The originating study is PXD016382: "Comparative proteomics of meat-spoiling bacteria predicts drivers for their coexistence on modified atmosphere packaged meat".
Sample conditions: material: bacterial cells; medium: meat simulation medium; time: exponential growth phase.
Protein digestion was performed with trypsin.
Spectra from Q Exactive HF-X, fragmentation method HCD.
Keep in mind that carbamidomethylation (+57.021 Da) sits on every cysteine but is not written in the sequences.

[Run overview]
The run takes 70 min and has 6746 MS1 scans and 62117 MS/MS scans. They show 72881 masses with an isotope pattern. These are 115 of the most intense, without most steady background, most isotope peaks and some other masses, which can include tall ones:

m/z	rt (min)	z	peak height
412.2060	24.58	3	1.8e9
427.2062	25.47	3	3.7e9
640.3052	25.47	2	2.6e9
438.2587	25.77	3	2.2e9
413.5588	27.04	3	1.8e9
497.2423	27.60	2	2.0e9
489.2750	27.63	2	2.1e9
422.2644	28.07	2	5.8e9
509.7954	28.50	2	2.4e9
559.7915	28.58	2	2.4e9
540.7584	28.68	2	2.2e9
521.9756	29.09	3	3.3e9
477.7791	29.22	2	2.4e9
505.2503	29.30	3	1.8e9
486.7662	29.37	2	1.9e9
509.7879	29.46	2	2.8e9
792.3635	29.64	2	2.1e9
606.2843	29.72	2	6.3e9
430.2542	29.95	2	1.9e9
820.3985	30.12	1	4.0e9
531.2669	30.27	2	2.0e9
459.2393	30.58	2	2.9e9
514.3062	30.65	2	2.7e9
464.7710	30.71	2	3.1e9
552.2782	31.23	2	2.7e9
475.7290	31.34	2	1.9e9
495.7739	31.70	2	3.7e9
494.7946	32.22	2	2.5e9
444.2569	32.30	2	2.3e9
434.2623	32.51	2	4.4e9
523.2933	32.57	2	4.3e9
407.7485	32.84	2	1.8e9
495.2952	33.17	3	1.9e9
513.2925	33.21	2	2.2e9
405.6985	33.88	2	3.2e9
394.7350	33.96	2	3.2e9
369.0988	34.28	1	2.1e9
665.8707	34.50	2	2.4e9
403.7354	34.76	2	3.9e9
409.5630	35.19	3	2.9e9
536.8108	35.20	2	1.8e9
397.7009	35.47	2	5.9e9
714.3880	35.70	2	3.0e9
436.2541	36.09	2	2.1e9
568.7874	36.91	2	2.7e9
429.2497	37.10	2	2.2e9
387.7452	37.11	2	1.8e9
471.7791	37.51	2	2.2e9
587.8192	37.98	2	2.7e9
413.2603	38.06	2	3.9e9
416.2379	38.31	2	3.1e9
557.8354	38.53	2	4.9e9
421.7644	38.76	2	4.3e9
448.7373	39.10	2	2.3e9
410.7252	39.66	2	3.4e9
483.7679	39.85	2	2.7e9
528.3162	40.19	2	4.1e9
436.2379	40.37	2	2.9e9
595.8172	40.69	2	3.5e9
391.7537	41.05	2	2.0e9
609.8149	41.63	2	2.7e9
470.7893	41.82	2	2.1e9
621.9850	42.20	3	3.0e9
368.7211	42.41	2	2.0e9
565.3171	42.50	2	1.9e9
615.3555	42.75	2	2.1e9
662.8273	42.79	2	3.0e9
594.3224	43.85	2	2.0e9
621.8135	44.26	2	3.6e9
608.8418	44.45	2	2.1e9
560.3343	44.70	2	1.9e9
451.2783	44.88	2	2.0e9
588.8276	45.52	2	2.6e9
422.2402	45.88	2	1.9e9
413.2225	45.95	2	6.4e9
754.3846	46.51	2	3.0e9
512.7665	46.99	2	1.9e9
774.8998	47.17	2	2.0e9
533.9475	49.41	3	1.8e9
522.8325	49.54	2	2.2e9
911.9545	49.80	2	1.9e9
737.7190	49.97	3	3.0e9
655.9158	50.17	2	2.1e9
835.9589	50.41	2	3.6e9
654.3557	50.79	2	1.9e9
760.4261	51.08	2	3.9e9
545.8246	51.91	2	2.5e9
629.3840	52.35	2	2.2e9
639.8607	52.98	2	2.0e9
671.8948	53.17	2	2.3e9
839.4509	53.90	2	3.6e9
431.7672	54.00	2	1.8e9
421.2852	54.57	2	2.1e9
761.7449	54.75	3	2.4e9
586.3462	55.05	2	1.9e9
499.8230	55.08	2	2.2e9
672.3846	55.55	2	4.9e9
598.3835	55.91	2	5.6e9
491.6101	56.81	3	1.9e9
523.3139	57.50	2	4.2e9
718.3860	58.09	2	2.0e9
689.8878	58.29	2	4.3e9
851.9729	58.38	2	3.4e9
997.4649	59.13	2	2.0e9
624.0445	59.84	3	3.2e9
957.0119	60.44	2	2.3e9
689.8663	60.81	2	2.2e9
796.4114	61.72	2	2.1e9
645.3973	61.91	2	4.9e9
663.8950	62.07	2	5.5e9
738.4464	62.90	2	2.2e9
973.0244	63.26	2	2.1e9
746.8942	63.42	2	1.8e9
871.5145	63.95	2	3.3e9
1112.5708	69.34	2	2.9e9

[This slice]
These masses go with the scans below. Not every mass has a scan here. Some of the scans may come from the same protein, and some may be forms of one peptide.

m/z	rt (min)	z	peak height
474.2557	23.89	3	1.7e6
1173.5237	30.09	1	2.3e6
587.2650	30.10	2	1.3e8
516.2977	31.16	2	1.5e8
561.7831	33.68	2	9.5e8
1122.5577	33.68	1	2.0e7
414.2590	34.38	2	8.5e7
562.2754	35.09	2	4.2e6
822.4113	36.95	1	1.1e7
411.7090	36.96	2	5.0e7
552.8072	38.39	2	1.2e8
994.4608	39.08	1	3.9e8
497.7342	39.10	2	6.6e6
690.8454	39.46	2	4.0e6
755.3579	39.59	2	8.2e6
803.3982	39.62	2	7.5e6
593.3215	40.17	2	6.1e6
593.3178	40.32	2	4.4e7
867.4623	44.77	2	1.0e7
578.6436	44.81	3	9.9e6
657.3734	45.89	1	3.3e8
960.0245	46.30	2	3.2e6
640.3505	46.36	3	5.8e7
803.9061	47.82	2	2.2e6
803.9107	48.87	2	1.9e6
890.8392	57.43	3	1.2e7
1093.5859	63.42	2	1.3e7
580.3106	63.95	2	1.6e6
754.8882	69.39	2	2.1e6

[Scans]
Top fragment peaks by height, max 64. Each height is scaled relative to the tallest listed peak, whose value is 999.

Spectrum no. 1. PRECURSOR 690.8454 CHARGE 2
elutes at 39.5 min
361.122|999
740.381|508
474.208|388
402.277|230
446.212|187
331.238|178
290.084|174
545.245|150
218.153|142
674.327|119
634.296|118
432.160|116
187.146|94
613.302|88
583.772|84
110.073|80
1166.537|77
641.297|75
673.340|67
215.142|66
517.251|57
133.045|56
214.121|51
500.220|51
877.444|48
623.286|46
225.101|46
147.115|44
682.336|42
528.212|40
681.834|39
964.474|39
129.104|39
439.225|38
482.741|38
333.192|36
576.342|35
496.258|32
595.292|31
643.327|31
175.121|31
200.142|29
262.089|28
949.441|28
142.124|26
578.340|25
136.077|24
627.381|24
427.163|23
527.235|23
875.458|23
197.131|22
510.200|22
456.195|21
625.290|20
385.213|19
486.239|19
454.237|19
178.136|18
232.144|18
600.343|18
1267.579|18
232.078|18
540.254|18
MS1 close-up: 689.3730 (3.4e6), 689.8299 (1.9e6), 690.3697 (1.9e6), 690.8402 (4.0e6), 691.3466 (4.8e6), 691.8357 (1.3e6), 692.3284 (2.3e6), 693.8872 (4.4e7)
Marked peaks: 175.12 y1, 232.14 y2, 333.19 y3, 496.26 y4, 643.33 y5, 740.38 y6, 877.44 y7, 439.23 y7^2, 964.47 y8, 482.74 y8^2, 540.25 y9^2, 1166.54 y10, 583.77 y10^2, 1267.58 y11, 634.30 y11^2, 215.14 b2, 641.30 b6, 625.29 y11-18^2, 197.13 b2-18, 623.29 b6-18, 187.15 a2, 613.30 a6, 681.83 precursor-18^2, 427.16 internal SDSH, 110.07 imm H, 136.08 imm Y, 682.34 precursor-18^2 13C
Putative peptide: ITSDSHPFYTGR 90%
From: Large ribosomal subunit protein bL31B (rpmE2, A0A2R7ZVL2)

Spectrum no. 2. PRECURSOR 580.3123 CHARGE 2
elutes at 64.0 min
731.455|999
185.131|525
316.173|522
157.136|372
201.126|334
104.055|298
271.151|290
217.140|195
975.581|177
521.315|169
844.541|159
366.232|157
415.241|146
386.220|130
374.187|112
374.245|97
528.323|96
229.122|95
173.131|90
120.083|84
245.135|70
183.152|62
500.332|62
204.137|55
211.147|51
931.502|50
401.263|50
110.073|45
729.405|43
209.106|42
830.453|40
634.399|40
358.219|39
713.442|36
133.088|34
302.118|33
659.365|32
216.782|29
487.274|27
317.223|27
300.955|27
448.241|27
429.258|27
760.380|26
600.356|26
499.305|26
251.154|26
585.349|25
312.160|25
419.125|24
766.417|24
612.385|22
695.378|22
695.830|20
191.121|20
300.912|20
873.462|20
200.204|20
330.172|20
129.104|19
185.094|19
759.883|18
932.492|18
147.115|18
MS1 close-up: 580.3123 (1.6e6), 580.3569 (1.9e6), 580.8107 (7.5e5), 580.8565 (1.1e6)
Marked peaks: 374.19 y3, 487.27 y4, 600.36 y5, 729.41 y6, 830.45 y7, 931.50 y8, 229.12 b2, 330.17 b3, 312.16 b3-18, 201.13 a2, 110.07 imm H, 120.08 imm F
Putative peptide: DLTTEIIHAF 90%
From: Cation-translocating P-type ATPase (MX635_01155, A0A2R8A326)

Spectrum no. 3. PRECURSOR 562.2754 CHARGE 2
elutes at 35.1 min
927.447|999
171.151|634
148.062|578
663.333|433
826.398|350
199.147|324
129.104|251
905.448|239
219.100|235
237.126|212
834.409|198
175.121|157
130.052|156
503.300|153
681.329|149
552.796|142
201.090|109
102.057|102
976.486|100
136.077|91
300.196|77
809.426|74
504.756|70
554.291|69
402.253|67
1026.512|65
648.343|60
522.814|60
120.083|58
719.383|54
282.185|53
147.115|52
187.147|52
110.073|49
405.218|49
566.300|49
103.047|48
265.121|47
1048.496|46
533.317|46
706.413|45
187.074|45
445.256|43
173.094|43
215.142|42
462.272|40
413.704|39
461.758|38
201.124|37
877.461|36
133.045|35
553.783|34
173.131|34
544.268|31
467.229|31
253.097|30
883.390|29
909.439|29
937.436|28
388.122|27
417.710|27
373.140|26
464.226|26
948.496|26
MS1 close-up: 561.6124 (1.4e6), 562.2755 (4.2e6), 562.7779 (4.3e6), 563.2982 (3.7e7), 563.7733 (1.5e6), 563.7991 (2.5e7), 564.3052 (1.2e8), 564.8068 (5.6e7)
Marked peaks: 148.06 y1, 219.10 y2, 462.27 b4, 533.32 b5, 648.34 b6, 719.38 b7, 834.41 b8, 417.71 b8^2, 905.45 b9, 976.49 b10, 130.05 y1-18, 201.09 y2-18, 948.50 a10, 373.14 internal ADAN[Deamidated], 405.22 internal YGLA, 102.06 imm E, 136.08 imm Y
Putative peptide: KYGLADAN[Deamidated]AAE 99%
From: Large ribosomal subunit protein bL31B (rpmE2, A0A2R7ZVL2)

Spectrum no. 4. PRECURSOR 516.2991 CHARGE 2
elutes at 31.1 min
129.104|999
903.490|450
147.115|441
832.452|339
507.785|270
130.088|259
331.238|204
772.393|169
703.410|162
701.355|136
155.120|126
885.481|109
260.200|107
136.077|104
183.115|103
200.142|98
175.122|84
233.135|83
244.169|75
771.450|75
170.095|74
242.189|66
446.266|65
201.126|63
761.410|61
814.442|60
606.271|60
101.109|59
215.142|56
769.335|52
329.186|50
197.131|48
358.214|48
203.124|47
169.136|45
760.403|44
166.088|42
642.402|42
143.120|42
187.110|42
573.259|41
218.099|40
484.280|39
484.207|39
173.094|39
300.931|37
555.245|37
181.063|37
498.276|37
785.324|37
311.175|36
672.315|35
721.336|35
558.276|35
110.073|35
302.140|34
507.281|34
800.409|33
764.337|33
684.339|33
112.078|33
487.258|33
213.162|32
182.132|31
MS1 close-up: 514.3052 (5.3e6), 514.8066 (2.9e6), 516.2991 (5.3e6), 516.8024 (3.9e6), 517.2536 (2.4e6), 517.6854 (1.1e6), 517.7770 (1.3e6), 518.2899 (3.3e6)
Marked peaks: 147.12 y1, 260.20 y2, 331.24 y3, 446.27 y4, 703.41 y7, 832.45 y8, 903.49 y9, 200.14 b2, 329.19 b3, 701.36 b7, 772.39 b8, 885.48 b9, 129.10 y1-18, 130.09 y1-17, 242.19 y2-18, 814.44 y8-18, 182.13 b2-18, 183.12 b2-17, 311.18 b3-18, 101.11 a1, 507.79 precursor-17^2, 201.13 internal SL
Putative peptide: KAEGSLDALK 99%
From: Cation-translocating P-type ATPase (MX635_01155, A0A2R8A326)

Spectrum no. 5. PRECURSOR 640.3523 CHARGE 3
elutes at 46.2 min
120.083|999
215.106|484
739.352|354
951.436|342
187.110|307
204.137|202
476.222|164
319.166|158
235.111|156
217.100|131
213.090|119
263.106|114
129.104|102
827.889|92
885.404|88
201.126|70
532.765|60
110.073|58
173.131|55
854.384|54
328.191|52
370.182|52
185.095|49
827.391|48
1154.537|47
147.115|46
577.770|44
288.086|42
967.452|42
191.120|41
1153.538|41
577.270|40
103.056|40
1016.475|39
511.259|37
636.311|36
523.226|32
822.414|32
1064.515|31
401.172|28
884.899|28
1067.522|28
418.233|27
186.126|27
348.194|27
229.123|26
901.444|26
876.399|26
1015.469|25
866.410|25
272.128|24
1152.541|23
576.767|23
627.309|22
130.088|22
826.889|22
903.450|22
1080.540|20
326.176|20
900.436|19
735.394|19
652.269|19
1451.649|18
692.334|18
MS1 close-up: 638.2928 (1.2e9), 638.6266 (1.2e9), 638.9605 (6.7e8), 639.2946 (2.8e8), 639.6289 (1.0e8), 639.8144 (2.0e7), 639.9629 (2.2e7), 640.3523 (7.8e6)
Marked peaks: 147.12 y1, 523.23 y4, 636.31 y5, 822.41 y7, 1067.52 y10, 129.10 y1-18, 130.09 y1-17
Putative peptide: KLPAVETLGSTSVICTDK 90%
From: Cation-translocating P-type ATPase (MX635_01155, A0A2R8A326)
Probably mixed in: DVLPDPMYNSK [z=2] - 215.11 b2, 328.19 b3, 348.19 y3, 511.26 y4, 739.35 y6, 854.38 y7, 951.44 y8

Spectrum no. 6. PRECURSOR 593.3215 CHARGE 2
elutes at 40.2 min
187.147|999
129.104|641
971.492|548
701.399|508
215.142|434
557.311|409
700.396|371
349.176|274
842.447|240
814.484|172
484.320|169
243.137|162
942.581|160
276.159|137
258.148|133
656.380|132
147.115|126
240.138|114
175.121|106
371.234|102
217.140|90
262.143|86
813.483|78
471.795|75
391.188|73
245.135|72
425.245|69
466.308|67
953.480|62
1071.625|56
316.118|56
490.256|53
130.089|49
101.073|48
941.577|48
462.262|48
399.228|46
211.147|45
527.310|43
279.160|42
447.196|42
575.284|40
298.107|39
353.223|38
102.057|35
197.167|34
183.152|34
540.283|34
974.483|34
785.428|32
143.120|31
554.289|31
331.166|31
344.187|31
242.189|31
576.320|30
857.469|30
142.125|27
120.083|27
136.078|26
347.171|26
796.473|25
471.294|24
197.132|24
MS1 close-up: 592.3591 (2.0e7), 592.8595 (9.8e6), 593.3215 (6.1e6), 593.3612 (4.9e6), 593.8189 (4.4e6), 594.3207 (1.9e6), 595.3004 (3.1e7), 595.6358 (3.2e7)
Marked peaks: 175.12 y1, 347.17 y3, 557.31 y5, 279.16 y5^2, 656.38 y6, 785.43 y7, 842.45 y8, 971.49 y9, 215.14 b2, 344.19 b3, 540.28 y5-17, 953.48 y9-18, 197.13 b2-18, 187.15 a2, 298.11 internal EGE-18, 316.12 internal EGE, 102.06 imm E
Putative peptide: TIEGEVPLGDR 90%
From: Cation-translocating P-type ATPase (MX635_01155, A0A2R8A326)
Probably mixed in: IEKLPIVDEK [z=2] - 147.12 y1, 243.14 b2, 276.16 y2, 371.23 b3, 391.19 y3, 484.32 b4, 490.26 y4, 700.40 y6, 813.48 y7, 941.58 y8

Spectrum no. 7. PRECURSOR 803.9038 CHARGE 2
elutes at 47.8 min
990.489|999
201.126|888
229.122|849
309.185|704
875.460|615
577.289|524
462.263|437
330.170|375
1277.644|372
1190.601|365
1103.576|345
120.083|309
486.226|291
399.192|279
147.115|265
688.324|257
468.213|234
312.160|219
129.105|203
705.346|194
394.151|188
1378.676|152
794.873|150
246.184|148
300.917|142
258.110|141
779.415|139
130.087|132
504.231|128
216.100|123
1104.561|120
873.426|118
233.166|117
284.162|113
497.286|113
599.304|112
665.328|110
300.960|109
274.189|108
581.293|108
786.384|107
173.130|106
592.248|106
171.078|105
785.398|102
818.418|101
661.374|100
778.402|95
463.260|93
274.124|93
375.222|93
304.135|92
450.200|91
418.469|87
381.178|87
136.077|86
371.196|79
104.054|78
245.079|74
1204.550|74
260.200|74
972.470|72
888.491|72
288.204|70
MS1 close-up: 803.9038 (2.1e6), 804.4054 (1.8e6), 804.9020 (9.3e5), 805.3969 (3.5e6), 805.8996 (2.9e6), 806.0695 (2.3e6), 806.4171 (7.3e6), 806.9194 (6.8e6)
Marked peaks: 147.12 y1, 246.18 y2, 375.22 y3, 462.26 y4, 577.29 y5, 705.35 y6, 818.42 y7, 875.46 y8, 990.49 y9, 1103.58 y10, 1190.60 y11, 1277.64 y12, 1378.68 y13, 229.12 b2, 330.17 b3, 504.23 b5, 129.11 y1-18, 130.09 y1-17, 688.32 y6-17, 972.47 y9-18, 312.16 b3-18, 399.19 b4-18, 486.23 b5-18, 599.30 b6-18, 201.13 a2
Putative peptide: DLTSSIDGLQN[Deamidated]SEVK 99%
From: Cation-translocating P-type ATPase (MX635_01155, A0A2R8A326)

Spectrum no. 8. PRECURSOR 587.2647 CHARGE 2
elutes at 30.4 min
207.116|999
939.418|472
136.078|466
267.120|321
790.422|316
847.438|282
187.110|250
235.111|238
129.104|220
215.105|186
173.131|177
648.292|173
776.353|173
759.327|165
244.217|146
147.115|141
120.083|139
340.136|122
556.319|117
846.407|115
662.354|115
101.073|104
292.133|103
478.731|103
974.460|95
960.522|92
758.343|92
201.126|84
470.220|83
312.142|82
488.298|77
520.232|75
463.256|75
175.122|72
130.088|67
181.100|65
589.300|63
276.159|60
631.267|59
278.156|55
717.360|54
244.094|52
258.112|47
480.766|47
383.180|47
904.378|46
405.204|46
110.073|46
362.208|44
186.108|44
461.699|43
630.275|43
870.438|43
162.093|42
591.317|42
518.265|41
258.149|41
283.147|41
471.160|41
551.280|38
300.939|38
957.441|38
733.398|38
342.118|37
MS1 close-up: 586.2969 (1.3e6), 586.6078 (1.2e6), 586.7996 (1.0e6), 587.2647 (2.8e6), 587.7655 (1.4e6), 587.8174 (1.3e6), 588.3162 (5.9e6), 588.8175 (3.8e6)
Marked peaks: 147.12 y1, 276.16 y2, 405.20 y3, 520.23 y4, 648.29 y5, 776.35 y6, 939.42 y7, 235.11 b2, 129.10 y1-18, 130.09 y1-17, 258.15 y2-18, 630.28 y5-18, 631.27 y5-17, 758.34 y6-18, 759.33 y6-17, 461.70 y7-17^2, 207.12 a2, 244.09 internal QD, 292.13 internal YQ, 101.07 imm Q, 120.08 imm F, 136.08 imm Y
Putative peptide: SFYQQDEEK 99%
From: Cation-translocating P-type ATPase (MX635_01155, A0A2R8A326)
Probably mixed in: DVIGQAQTGTGK [z=2] - 215.11 b2, 362.21 y4, 463.26 y5, 591.32 y6, 662.35 y7, 847.44 y9, 870.44 b9, 960.52 y10

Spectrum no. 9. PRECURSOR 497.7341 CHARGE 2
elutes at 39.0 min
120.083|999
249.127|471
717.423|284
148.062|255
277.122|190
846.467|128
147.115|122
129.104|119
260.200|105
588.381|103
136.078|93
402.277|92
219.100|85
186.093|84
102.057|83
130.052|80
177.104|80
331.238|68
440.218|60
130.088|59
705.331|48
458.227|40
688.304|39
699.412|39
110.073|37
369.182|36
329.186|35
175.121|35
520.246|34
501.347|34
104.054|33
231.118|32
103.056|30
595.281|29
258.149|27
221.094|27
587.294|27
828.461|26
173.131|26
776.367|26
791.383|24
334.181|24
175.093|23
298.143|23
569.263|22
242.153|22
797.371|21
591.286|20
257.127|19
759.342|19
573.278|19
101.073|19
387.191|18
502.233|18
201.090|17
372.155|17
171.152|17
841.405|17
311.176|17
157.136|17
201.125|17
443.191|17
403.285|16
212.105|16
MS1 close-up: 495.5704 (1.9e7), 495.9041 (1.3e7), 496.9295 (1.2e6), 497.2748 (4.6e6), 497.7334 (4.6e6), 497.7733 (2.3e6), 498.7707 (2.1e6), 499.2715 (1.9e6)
Compared with scan 3, this peptide measures about 129.08 Da lighter. Recurring here: that scan's y1 and y2. Shifted by that mass: scan 3's b8 to 705.33 (b7 here), b9 to 776.37 (b8 here).
Marked peaks: 148.06 y1, 219.10 y2, 221.09 b2, 334.18 b3, 520.25 b5, 591.29 b6, 705.33 b7, 776.37 b8, 130.05 y1-18, 201.09 y2-18, 502.23 b5-18, 573.28 b6-18, 688.30 b7-17, 759.34 b8-17, 102.06 imm E, 136.08 imm Y
Putative peptide: YGLADANAAE 99%
From: Large ribosomal subunit protein bL31B (rpmE2, A0A2R7ZVL2)
Probably mixed in: FEESVAAIK [z=2] - 147.12 y1, 260.20 y2, 277.12 b2, 331.24 y3, 402.28 y4, 501.35 y5, 588.38 y6, 717.42 y7, 846.47 y8

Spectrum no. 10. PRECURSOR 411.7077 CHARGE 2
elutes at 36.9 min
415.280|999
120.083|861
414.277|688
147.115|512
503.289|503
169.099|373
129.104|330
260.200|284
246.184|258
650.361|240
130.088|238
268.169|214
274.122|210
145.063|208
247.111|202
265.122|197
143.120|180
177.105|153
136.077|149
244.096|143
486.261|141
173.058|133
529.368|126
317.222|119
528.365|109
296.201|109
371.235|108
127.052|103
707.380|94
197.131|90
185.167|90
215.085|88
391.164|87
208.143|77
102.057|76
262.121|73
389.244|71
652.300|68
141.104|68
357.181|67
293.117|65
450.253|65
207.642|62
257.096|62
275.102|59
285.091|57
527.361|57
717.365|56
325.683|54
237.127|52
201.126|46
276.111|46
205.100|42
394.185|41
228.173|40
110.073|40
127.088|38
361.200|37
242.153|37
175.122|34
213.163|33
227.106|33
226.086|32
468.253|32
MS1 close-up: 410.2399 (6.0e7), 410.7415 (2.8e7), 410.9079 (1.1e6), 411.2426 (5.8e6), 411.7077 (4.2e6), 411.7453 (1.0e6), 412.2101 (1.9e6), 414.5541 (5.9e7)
Marked peaks: 147.12 y1, 260.20 y2, 389.24 y3, 503.29 y4, 650.36 y5, 325.68 y5^2, 707.38 y6, 173.06 b2, 129.10 y1-18, 130.09 y1-17, 371.24 y3-18, 486.26 y4-17, 145.06 a2, 357.18 internal NEL, 391.16 internal FNE, 102.06 imm E, 120.08 imm F
Putative peptide: DGFNELK 99%
From: Cation-translocating P-type ATPase (MX635_01155, A0A2R8A326)

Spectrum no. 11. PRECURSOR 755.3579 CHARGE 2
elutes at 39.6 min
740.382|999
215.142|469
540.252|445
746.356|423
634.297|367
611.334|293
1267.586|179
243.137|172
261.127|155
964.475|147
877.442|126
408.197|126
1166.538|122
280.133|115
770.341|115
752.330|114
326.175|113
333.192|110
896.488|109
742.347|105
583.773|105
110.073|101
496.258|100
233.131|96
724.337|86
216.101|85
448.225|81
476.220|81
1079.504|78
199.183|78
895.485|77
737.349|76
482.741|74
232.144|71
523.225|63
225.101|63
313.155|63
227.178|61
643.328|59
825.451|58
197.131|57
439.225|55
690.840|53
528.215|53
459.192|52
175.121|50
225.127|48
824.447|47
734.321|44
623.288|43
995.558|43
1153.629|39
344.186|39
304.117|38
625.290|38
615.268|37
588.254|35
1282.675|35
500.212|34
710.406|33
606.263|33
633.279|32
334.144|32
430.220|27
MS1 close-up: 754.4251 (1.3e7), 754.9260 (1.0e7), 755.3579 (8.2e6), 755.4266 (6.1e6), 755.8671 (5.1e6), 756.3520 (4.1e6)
Compared with scan 1, the neutral mass is about 129.02 Da heavier. Shared peaks include scan 1's y7^2, y8, y8^2, y9^2, y10, y10^2, y11 and y11^2. Moved by the same mass: that scan's b6 to 770.34 (b7 here).
Marked peaks: 175.12 y1, 232.14 y2, 333.19 y3, 496.26 y4, 643.33 y5, 740.38 y6, 877.44 y7, 439.23 y7^2, 964.48 y8, 482.74 y8^2, 1079.50 y9, 540.25 y9^2, 1166.54 y10, 583.77 y10^2, 1267.59 y11, 634.30 y11^2, 690.84 y12^2, 243.14 b2, 344.19 b3, 633.28 b6, 770.34 b7, 430.22 y7-18^2, 625.29 y11-18^2, 225.13 b2-18, 326.18 b3-18, 615.27 b6-18, 752.33 b7-18, 215.14 a2, 742.35 a7, 746.36 precursor-18^2, 225.10 internal SH, 304.12 internal TSD, 408.20 internal PFY, 110.07 imm H
Putative peptide: EITSDSHPFYTGR 99%
From: Large ribosomal subunit protein bL31B (rpmE2, A0A2R7ZVL2)

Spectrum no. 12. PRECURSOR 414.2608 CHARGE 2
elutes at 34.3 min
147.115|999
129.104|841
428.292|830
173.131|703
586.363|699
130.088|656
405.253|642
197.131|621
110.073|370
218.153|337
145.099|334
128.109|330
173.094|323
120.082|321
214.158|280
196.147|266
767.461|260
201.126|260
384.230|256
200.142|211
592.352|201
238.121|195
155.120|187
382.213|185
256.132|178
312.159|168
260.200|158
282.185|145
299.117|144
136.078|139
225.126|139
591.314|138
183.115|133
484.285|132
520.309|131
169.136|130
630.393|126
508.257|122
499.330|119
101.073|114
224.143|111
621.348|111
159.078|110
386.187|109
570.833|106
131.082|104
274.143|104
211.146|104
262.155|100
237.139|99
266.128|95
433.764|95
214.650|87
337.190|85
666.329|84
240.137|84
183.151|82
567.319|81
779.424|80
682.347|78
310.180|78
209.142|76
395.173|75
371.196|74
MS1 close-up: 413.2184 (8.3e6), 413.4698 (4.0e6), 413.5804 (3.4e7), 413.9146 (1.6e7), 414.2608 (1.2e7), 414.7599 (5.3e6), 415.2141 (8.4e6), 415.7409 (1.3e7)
Marked peaks: 147.12 y1, 218.15 y2, 428.29 y4, 214.65 y4^2, 499.33 y5, 586.36 y6, 129.10 y1-18, 130.09 y1-17, 200.14 y2-18, 201.13 y2-17, 224.14 b2-18, 225.13 b2-17, 312.16 b3-17, 382.21 b4-18, 592.35 b6-18, 101.07 a1, 214.16 a2, 405.25 precursor-18^2, 238.12 internal SAP-18, 256.13 internal SAP, 282.19 internal APL
Putative peptide: QLSAPLAK 99%
From: Cation-translocating P-type ATPase (MX635_01155, A0A2R8A326)

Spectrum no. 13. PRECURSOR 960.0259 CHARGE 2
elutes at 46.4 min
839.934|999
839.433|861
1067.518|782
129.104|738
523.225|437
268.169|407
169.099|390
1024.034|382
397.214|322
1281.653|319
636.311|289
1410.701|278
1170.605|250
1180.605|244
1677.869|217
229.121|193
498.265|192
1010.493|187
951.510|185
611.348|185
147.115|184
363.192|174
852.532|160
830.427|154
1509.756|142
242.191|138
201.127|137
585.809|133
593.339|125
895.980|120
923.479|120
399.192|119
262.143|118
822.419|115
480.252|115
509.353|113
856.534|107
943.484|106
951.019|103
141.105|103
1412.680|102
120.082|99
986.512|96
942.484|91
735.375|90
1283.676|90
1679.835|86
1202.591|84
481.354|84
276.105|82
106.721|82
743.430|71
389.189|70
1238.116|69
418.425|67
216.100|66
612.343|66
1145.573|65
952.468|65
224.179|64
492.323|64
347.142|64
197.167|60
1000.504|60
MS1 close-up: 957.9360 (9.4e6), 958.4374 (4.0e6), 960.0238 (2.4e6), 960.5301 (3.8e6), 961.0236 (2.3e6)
Same neutral mass as scan 5, at another charge and at about the same time. Shared peaks include scan 5's y1, y4, y5, y7 and y10.
Marked peaks: 147.12 y1, 262.14 y2, 363.19 y3, 523.23 y4, 636.31 y5, 735.38 y6, 822.42 y7, 1010.49 y9, 1067.52 y10, 1180.61 y11, 1281.65 y12, 1410.70 y13, 1509.76 y14, 1677.87 y16, 839.43 y16^2, 895.98 y17^2, 242.19 b2, 509.35 b5, 852.53 b8, 129.10 y1-18, 830.43 y16-18^2, 224.18 b2-18, 492.32 b5-17, 481.35 a5, 951.02 precursor-18^2, 951.51 precursor-17^2, 141.11 internal PA-28, 169.10 internal PA, 201.13 internal VE-28, 229.12 internal VE, 268.17 internal PAV, 397.21 internal PAVE, 498.27 internal PAVET, 611.35 internal PAVETL, 839.93 y16^2 13C
Putative peptide: KLPAVETLGSTSVICTDK 99%
From: Cation-translocating P-type ATPase (MX635_01155, A0A2R8A326)

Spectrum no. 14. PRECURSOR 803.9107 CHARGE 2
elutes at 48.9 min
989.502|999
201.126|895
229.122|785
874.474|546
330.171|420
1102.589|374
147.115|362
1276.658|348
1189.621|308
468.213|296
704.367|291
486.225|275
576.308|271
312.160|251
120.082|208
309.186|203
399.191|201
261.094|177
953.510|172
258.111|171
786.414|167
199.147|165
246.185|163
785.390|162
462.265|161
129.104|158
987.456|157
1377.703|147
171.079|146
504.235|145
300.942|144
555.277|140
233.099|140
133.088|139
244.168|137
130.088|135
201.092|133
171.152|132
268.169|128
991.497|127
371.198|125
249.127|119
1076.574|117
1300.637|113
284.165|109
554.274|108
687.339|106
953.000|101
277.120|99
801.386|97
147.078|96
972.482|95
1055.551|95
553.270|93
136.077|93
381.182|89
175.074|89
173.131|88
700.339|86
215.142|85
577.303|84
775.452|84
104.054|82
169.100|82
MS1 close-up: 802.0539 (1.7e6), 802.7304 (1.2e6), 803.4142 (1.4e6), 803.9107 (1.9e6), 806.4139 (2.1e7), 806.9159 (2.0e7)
Marked peaks: 147.12 y1, 246.19 y2, 462.27 y4, 576.31 y5, 704.37 y6, 874.47 y8, 989.50 y9, 1102.59 y10, 1189.62 y11, 1276.66 y12, 1377.70 y13, 229.12 b2, 330.17 b3, 504.24 b5, 129.10 y1-18, 130.09 y1-17, 687.34 y6-17, 972.48 y9-17, 312.16 b3-18, 399.19 b4-18, 486.23 b5-18, 201.13 a2, 147.08 internal SS-28, 175.07 internal SS, 215.14 internal LT
Putative peptide: DLTSSIDGLQNSEVK as its M+1 isotope 99%
From: Cation-translocating P-type ATPase (MX635_01155, A0A2R8A326)

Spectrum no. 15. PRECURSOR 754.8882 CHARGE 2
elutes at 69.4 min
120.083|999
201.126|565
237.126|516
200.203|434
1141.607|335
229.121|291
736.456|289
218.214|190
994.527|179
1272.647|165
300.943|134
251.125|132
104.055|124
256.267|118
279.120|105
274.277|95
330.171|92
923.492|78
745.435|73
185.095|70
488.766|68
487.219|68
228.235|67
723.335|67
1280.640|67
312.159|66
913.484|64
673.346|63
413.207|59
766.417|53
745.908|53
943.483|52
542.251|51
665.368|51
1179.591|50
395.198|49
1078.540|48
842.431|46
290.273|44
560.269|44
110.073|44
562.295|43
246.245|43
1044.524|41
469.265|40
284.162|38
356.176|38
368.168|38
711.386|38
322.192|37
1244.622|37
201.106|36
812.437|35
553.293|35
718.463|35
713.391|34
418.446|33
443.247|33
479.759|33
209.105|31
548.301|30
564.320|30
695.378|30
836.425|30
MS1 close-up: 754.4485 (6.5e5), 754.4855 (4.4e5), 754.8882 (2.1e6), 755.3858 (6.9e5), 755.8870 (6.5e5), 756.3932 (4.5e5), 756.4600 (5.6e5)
Compared with scan 2, this peptide measures about 349.15 Da heavier. Shared peaks include scan 2's b2 and b3. Moved by the same mass: scan 2's y3 to 723.34 (y6 here), y4 to 836.43 (y7 here), y6 to 1078.54 (y9 here), y7 to 1179.59 (y10 here), y8 to 1280.64 (y11 here).
Marked peaks: 237.13 y2, 368.17 y3, 723.34 y6, 836.43 y7, 1078.54 y9, 1179.59 y10, 1280.64 y11, 229.12 b2, 330.17 b3, 560.27 b5, 673.35 b6, 923.49 b8, 994.53 b9, 1141.61 b10, 1272.65 b11, 312.16 b3-18, 413.21 b4-18, 542.25 b5-18, 488.77 b9-18^2, 562.30 b10-18^2, 201.13 a2, 209.11 internal HA, 251.13 internal FM-28, 279.12 internal FM, 322.19 internal IHA, 356.18 internal HAF, 487.22 internal HAFM, 104.06 imm M, 110.07 imm H, 120.08 imm F
Putative peptide: DLTTEIIHAFMFA 99%
From: Cation-translocating P-type ATPase (MX635_01155, A0A2R8A326)

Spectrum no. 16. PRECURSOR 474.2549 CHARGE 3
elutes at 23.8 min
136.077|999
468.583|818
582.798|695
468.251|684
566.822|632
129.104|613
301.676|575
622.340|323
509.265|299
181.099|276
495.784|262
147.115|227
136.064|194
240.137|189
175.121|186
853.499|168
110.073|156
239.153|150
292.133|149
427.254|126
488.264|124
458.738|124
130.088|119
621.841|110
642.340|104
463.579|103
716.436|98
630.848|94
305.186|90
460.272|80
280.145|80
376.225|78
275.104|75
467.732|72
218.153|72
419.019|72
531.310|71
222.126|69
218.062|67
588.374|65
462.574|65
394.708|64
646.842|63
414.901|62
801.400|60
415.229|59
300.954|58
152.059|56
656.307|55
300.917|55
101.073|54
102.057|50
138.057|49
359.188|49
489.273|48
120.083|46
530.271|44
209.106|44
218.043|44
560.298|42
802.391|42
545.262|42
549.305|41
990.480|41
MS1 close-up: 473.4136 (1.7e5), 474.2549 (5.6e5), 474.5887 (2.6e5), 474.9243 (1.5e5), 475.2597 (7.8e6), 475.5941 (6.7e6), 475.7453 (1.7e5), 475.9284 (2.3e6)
Marked peaks: 175.12 y1, 301.68 y5^2, 359.19 y6^2, 394.71 y7^2, 458.74 y8^2, 509.27 y9^2, 582.80 y10^2, 646.84 y11^2, 239.15 b2-18, 240.14 b2-17, 801.40 b7-18, 802.39 b7-17, 101.07 a1, 468.25 precursor-18^3, 468.58 precursor-17^3, 120.08 imm F
Putative peptide: QKFTQADGRVDR 99%
From: Large ribosomal subunit protein bL31B (rpmE2, A0A2R7ZVL2)

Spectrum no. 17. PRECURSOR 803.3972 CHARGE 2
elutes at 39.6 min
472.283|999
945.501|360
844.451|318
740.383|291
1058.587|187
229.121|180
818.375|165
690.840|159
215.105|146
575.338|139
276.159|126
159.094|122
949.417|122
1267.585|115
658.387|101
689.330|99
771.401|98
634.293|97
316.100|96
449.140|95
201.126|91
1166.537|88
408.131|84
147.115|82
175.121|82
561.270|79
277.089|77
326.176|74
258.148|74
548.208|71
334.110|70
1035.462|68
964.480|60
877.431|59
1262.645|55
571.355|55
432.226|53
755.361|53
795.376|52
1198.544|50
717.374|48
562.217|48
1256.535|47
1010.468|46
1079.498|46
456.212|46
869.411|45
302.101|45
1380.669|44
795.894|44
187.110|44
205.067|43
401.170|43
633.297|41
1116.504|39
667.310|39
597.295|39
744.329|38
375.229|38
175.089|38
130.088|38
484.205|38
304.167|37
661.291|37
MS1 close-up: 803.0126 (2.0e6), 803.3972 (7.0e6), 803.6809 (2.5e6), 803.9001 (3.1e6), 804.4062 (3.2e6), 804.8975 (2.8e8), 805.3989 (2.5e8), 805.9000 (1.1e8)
Marked peaks: 147.12 y1, 276.16 y2, 375.23 y3, 472.28 y4, 571.36 y5, 658.39 y6, 844.45 y8, 945.50 y9, 1058.59 y10, 1262.65 y12, 215.11 b2, 401.17 b4, 548.21 b5, 661.29 b6, 130.09 y1-17, 258.15 y2-18, 597.30 b6-64, 744.33 b7-18, 1116.50 b11-18, 187.11 a2, 633.30 a6, 771.40 precursor-64^2, 201.13 internal VE-28, 205.07 internal GM[Oxidation], 229.12 internal VE, 302.10 internal DEG, 316.10 internal EGM[Oxidation]-18, 326.18 internal PVE, 334.11 internal EGM[Oxidation], 449.14 internal DEGM[Oxidation]
Putative peptide: VDEGM[Oxidation]LTGESVPVEK 99%
From: Cation-translocating P-type ATPase (MX635_01155, A0A2R8A326)
Probably mixed in: IGETHEGASQMDWM[Oxidation]EQEQER [z=3] - 175.12 y1, 304.17 y2, 432.23 y3, 561.27 y4, 667.31 b6, 689.33 y5, 795.38 b8, 818.38 y6, 1010.47 b10, 1256.54 b12

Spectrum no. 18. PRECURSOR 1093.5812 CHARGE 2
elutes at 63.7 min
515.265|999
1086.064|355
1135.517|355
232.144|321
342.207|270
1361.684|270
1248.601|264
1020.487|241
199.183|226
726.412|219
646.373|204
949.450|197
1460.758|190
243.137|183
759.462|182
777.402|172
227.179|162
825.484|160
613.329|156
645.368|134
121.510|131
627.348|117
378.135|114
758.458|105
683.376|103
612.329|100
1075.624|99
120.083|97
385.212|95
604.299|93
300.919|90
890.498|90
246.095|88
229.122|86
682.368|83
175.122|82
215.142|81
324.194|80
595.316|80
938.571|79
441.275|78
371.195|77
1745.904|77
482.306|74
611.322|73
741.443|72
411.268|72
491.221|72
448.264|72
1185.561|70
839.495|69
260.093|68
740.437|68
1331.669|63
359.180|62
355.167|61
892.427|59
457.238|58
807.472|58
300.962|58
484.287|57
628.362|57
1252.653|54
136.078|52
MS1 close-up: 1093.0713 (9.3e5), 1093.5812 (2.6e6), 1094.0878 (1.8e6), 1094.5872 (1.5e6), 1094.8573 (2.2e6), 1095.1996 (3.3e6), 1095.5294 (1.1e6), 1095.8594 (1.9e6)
Marked peaks: 175.12 y1, 232.14 y2, 515.27 y5, 777.40 y7, 892.43 y8, 949.45 y9, 1020.49 y10, 1135.52 y11, 1248.60 y12, 1361.68 y13, 1460.76 y14, 1745.90 y17, 243.14 b2, 342.21 b3, 441.28 b4, 613.33 b6, 726.41 b7, 825.48 b8, 938.57 b9, 324.19 b3-18, 595.32 b6-18, 807.47 b8-18, 215.14 a2, 199.18 internal LL-28, 227.18 internal LL, 229.12 internal DI, 371.20 internal VVGD, 385.21 internal VGDI, 136.08 imm Y
Putative peptide: EIVVGDIVLLDAGDYVPADGR 99%
From: Cation-translocating P-type ATPase (MX635_01155, A0A2R8A326)

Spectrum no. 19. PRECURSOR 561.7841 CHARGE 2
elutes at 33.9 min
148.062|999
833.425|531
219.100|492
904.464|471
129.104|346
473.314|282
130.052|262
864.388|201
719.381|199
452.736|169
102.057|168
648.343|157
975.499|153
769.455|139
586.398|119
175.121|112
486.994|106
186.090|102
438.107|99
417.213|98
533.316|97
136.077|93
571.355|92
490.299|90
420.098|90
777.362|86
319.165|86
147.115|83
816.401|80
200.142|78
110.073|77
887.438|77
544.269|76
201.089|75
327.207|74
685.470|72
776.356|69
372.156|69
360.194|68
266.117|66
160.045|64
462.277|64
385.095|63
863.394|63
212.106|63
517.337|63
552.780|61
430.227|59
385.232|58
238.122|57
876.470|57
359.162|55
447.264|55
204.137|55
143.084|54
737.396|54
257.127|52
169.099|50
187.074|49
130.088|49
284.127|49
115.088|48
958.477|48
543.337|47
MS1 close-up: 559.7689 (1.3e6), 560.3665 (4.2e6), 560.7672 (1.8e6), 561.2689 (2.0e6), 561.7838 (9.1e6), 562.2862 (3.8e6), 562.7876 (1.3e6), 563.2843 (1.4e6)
Relative to scan 3, the neutral mass is about 0.98 Da lighter. Shared peaks include that scan's b4, b5, b6, b7, y1 and y2. Shifted by that mass, divided by the ion's charge: that scan's b8 to 833.43, b8^2 to 417.21, b9 to 904.46, b10 to 975.50.
Marked peaks: 148.06 y1, 219.10 y2, 462.28 b4, 533.32 b5, 648.34 b6, 719.38 b7, 360.19 b7^2, 833.43 b8, 417.21 b8^2, 904.46 b9, 452.74 b9^2, 975.50 b10, 130.05 y1-18, 201.09 y2-18, 816.40 b8-17, 887.44 b9-17, 958.48 b10-17, 876.47 a9, 552.78 precursor-18^2, 115.09 internal AA-28, 143.08 internal AA, 186.09 internal AN, 187.07 internal AD, 257.13 internal ANA, 372.16 internal ADAN, 102.06 imm E, 136.08 imm Y
Putative peptide: KYGLADANAAE 99%
From: Large ribosomal subunit protein bL31B (rpmE2, A0A2R7ZVL2)

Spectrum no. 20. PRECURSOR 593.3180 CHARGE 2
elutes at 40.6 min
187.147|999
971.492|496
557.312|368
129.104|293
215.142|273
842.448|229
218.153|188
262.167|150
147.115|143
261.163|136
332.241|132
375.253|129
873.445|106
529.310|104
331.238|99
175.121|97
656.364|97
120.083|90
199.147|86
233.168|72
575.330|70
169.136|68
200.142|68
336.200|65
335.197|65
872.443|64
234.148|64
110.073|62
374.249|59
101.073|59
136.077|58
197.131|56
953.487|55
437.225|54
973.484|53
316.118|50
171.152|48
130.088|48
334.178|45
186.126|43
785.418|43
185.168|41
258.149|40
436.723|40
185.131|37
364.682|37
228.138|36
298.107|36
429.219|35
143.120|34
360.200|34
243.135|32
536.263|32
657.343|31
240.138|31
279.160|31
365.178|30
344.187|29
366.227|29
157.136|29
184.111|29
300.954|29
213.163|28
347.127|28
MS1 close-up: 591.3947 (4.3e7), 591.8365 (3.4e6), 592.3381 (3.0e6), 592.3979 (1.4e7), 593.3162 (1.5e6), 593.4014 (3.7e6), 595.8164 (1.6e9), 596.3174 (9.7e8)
Same precursor as scan 6 and at about the same time. Shared peaks include scan 6's b2, b3, y1, y5, y5^2, y8 and y9.
Marked peaks: 175.12 y1, 557.31 y5, 279.16 y5^2, 842.45 y8, 971.49 y9, 215.14 b2, 344.19 b3, 953.49 y9-18, 197.13 b2-18, 187.15 a2, 243.14 internal IE, 298.11 internal EGE-18, 316.12 internal EGE
Putative peptide: TIEGEVPLGDR 99%
From: Cation-translocating P-type ATPase (MX635_01155, A0A2R8A326)

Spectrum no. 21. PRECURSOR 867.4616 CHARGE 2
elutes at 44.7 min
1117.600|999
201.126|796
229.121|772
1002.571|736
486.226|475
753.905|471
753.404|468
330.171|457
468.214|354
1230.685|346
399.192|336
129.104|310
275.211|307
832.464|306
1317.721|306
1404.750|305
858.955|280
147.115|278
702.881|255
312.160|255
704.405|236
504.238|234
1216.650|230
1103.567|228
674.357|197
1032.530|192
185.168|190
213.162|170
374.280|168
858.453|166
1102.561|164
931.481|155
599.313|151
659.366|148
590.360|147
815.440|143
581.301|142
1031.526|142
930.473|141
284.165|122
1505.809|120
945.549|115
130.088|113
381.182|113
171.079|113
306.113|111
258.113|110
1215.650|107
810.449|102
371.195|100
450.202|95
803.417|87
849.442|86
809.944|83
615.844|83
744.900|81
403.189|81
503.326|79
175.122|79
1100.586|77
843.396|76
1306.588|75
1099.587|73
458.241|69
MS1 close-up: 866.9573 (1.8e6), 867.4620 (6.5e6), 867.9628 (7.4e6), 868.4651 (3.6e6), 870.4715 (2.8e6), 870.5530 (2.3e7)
Compared with scan 7, this peptide measures about 127.12 Da heavier. Recurring here: that scan's b2, b3, b5 and y1. Shifted by that mass: that scan's y5 to 704.41 (y6 here), y6 to 832.46 (y7 here), y7 to 945.55 (y8 here), y8 to 1002.57 (y9 here), y9 to 1117.60 (y10 here).
Marked peaks: 147.12 y1, 275.21 y2, 374.28 y3, 503.33 y4, 590.36 y5, 704.41 y6, 832.46 y7, 945.55 y8, 1002.57 y9, 1117.60 y10, 1230.69 y11, 615.84 y11^2, 1317.72 y12, 659.37 y12^2, 1404.75 y13, 702.88 y13^2, 1505.81 y14, 753.40 y14^2, 809.94 y15^2, 229.12 b2, 330.17 b3, 504.24 b5, 129.10 y1-18, 130.09 y1-17, 815.44 y7-17, 1099.59 y10-18, 312.16 b3-18, 399.19 b4-18, 486.23 b5-18, 599.31 b6-18, 201.13 a2, 858.45 precursor-18^2, 858.96 precursor-17^2, 403.19 internal SSID, 753.91 y14^2 13C, 810.45 y15^2 13C, 1100.59 y10-18 13C
Putative peptide: DLTSSIDGLQNSEVKK 99%
From: Cation-translocating P-type ATPase (MX635_01155, A0A2R8A326)

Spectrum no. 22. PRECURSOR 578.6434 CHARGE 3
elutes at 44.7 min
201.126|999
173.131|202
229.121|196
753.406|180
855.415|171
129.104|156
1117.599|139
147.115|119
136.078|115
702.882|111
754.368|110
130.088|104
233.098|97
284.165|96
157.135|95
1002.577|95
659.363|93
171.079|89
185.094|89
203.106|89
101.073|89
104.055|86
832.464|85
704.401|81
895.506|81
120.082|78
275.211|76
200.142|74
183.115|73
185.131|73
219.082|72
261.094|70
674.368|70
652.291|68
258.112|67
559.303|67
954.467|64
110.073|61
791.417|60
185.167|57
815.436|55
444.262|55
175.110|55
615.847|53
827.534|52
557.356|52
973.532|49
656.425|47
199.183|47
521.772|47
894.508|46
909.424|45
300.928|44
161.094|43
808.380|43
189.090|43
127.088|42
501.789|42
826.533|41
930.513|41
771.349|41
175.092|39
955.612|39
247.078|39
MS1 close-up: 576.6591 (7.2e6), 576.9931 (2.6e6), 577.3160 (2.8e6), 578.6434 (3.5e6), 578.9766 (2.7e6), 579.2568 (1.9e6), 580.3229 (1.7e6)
The same neutral mass as scan 21, in a different charge state and at about the same time. Recurring here: scan 21's y6, y7, y9, y10, y11^2, y12^2, y13^2 and y14^2.
Marked peaks: 147.12 y1, 275.21 y2, 704.40 y6, 832.46 y7, 1002.58 y9, 501.79 y9^2, 1117.60 y10, 559.30 y10^2, 615.85 y11^2, 659.36 y12^2, 702.88 y13^2, 753.41 y14^2, 229.12 b2, 129.10 y1-18, 130.09 y1-17, 815.44 y7-17, 201.13 a2, 161.09 internal TS-28, 171.08 internal TS-18, 189.09 internal TS, 101.07 imm Q
Putative peptide: DLTSSIDGLQNSEVKK 99%
From: Cation-translocating P-type ATPase (MX635_01155, A0A2R8A326)

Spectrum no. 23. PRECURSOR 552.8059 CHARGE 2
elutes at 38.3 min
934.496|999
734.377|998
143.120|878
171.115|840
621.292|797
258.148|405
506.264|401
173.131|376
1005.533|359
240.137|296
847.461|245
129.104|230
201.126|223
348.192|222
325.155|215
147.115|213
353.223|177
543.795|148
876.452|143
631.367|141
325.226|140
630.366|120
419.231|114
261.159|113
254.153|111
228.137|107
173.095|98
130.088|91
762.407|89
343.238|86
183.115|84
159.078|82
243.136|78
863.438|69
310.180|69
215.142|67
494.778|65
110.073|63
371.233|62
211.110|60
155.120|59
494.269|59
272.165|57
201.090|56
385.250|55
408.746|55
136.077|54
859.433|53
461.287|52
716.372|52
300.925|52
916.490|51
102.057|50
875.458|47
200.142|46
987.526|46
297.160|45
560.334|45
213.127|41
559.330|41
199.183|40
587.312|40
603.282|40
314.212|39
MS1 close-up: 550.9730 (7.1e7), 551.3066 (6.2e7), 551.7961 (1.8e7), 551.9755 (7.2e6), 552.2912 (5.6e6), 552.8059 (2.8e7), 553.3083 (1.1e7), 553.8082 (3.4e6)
Marked peaks: 147.12 y1, 261.16 y2, 348.19 y3, 419.23 y4, 506.26 y5, 621.29 y6, 734.38 y7, 847.46 y8, 934.50 y9, 1005.53 y10, 171.12 b2, 258.15 b3, 371.23 b4, 129.10 y1-18, 130.09 y1-17, 603.28 y6-18, 716.37 y7-18, 916.49 y9-18, 987.53 y10-18, 494.27 y10-18^2, 240.14 b3-18, 353.22 b4-18, 143.12 a2, 343.24 a4, 543.80 precursor-18^2, 159.08 internal AS, 173.13 internal SL-28, 183.12 internal SL-18, 201.13 internal SL, 254.15 internal ASL-18, 272.17 internal ASL, 314.21 internal SLL, 385.25 internal ASLL
Putative peptide: VASLLDSASNK 99%
From: Cation-translocating P-type ATPase (MX635_01155, A0A2R8A326)

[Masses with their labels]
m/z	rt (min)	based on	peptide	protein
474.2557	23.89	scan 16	QKFTQADGRVDR	rpmE2
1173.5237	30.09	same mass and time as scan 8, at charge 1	SFYQQDEEK	Cation-translocating P-type ATPase (A0A2R8A326)
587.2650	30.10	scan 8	SFYQQDEEK	Cation-translocating P-type ATPase (A0A2R8A326)
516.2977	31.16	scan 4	KAEGSLDALK	Cation-translocating P-type ATPase (A0A2R8A326)
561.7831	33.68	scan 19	KYGLADANAAE	rpmE2
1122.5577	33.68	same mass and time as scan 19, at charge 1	KYGLADANAAE	rpmE2
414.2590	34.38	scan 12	QLSAPLAK	Cation-translocating P-type ATPase (A0A2R8A326)
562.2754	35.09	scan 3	KYGLADAN[Deamidated]AAE	rpmE2
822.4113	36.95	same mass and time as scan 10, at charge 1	DGFNELK	Cation-translocating P-type ATPase (A0A2R8A326)
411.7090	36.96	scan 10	DGFNELK	Cation-translocating P-type ATPase (A0A2R8A326)
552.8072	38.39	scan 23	VASLLDSASNK	Cation-translocating P-type ATPase (A0A2R8A326)
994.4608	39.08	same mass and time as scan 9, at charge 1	YGLADANAAE	rpmE2
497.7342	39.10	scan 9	YGLADANAAE	rpmE2
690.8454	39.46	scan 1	ITSDSHPFYTGR	rpmE2
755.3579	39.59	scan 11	EITSDSHPFYTGR	rpmE2
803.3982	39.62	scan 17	VDEGM[Oxidation]LTGESVPVEK	Cation-translocating P-type ATPase (A0A2R8A326)
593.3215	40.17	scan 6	TIEGEVPLGDR	Cation-translocating P-type ATPase (A0A2R8A326)
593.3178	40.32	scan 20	TIEGEVPLGDR	Cation-translocating P-type ATPase (A0A2R8A326)
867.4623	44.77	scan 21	DLTSSIDGLQNSEVKK	Cation-translocating P-type ATPase (A0A2R8A326)
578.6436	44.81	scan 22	DLTSSIDGLQNSEVKK	Cation-translocating P-type ATPase (A0A2R8A326)
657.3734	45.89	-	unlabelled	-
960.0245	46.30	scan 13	KLPAVETLGSTSVICTDK	Cation-translocating P-type ATPase (A0A2R8A326)
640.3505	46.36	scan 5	KLPAVETLGSTSVICTDK	Cation-translocating P-type ATPase (A0A2R8A326)
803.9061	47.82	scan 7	DLTSSIDGLQN[Deamidated]SEVK	Cation-translocating P-type ATPase (A0A2R8A326)
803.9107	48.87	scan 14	DLTSSIDGLQNSEVK as its M+1 isotope	Cation-translocating P-type ATPase (A0A2R8A326)
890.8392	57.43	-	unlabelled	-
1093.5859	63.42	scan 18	EIVVGDIVLLDAGDYVPADGR	Cation-translocating P-type ATPase (A0A2R8A326)
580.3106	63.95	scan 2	DLTTEIIHAF	Cation-translocating P-type ATPase (A0A2R8A326)
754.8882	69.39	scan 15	DLTTEIIHAFMFA	Cation-translocating P-type ATPase (A0A2R8A326)

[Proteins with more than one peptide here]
- Scans 1, 3, 9, 11, 16 and 19: 5 peptides of Large ribosomal subunit protein bL31B (rpmE2, A0A2R7ZVL2). These scans cover residues 49-73 and 77-87 of its 87 residues.
- Scans 2, 4, 5, 6, 7, 8, 10, 12, 13, 14, 15, 17, 18, 20, 21, 22 and 23: 13 peptides of Cation-translocating P-type ATPase (MX635_01155, A0A2R8A326). These scans cover residues 2-10, 14-29, 34-40, 99-116, 130-150, 159-173, 177-187, 218-228, 269-281 and 317-334 of its 877 residues.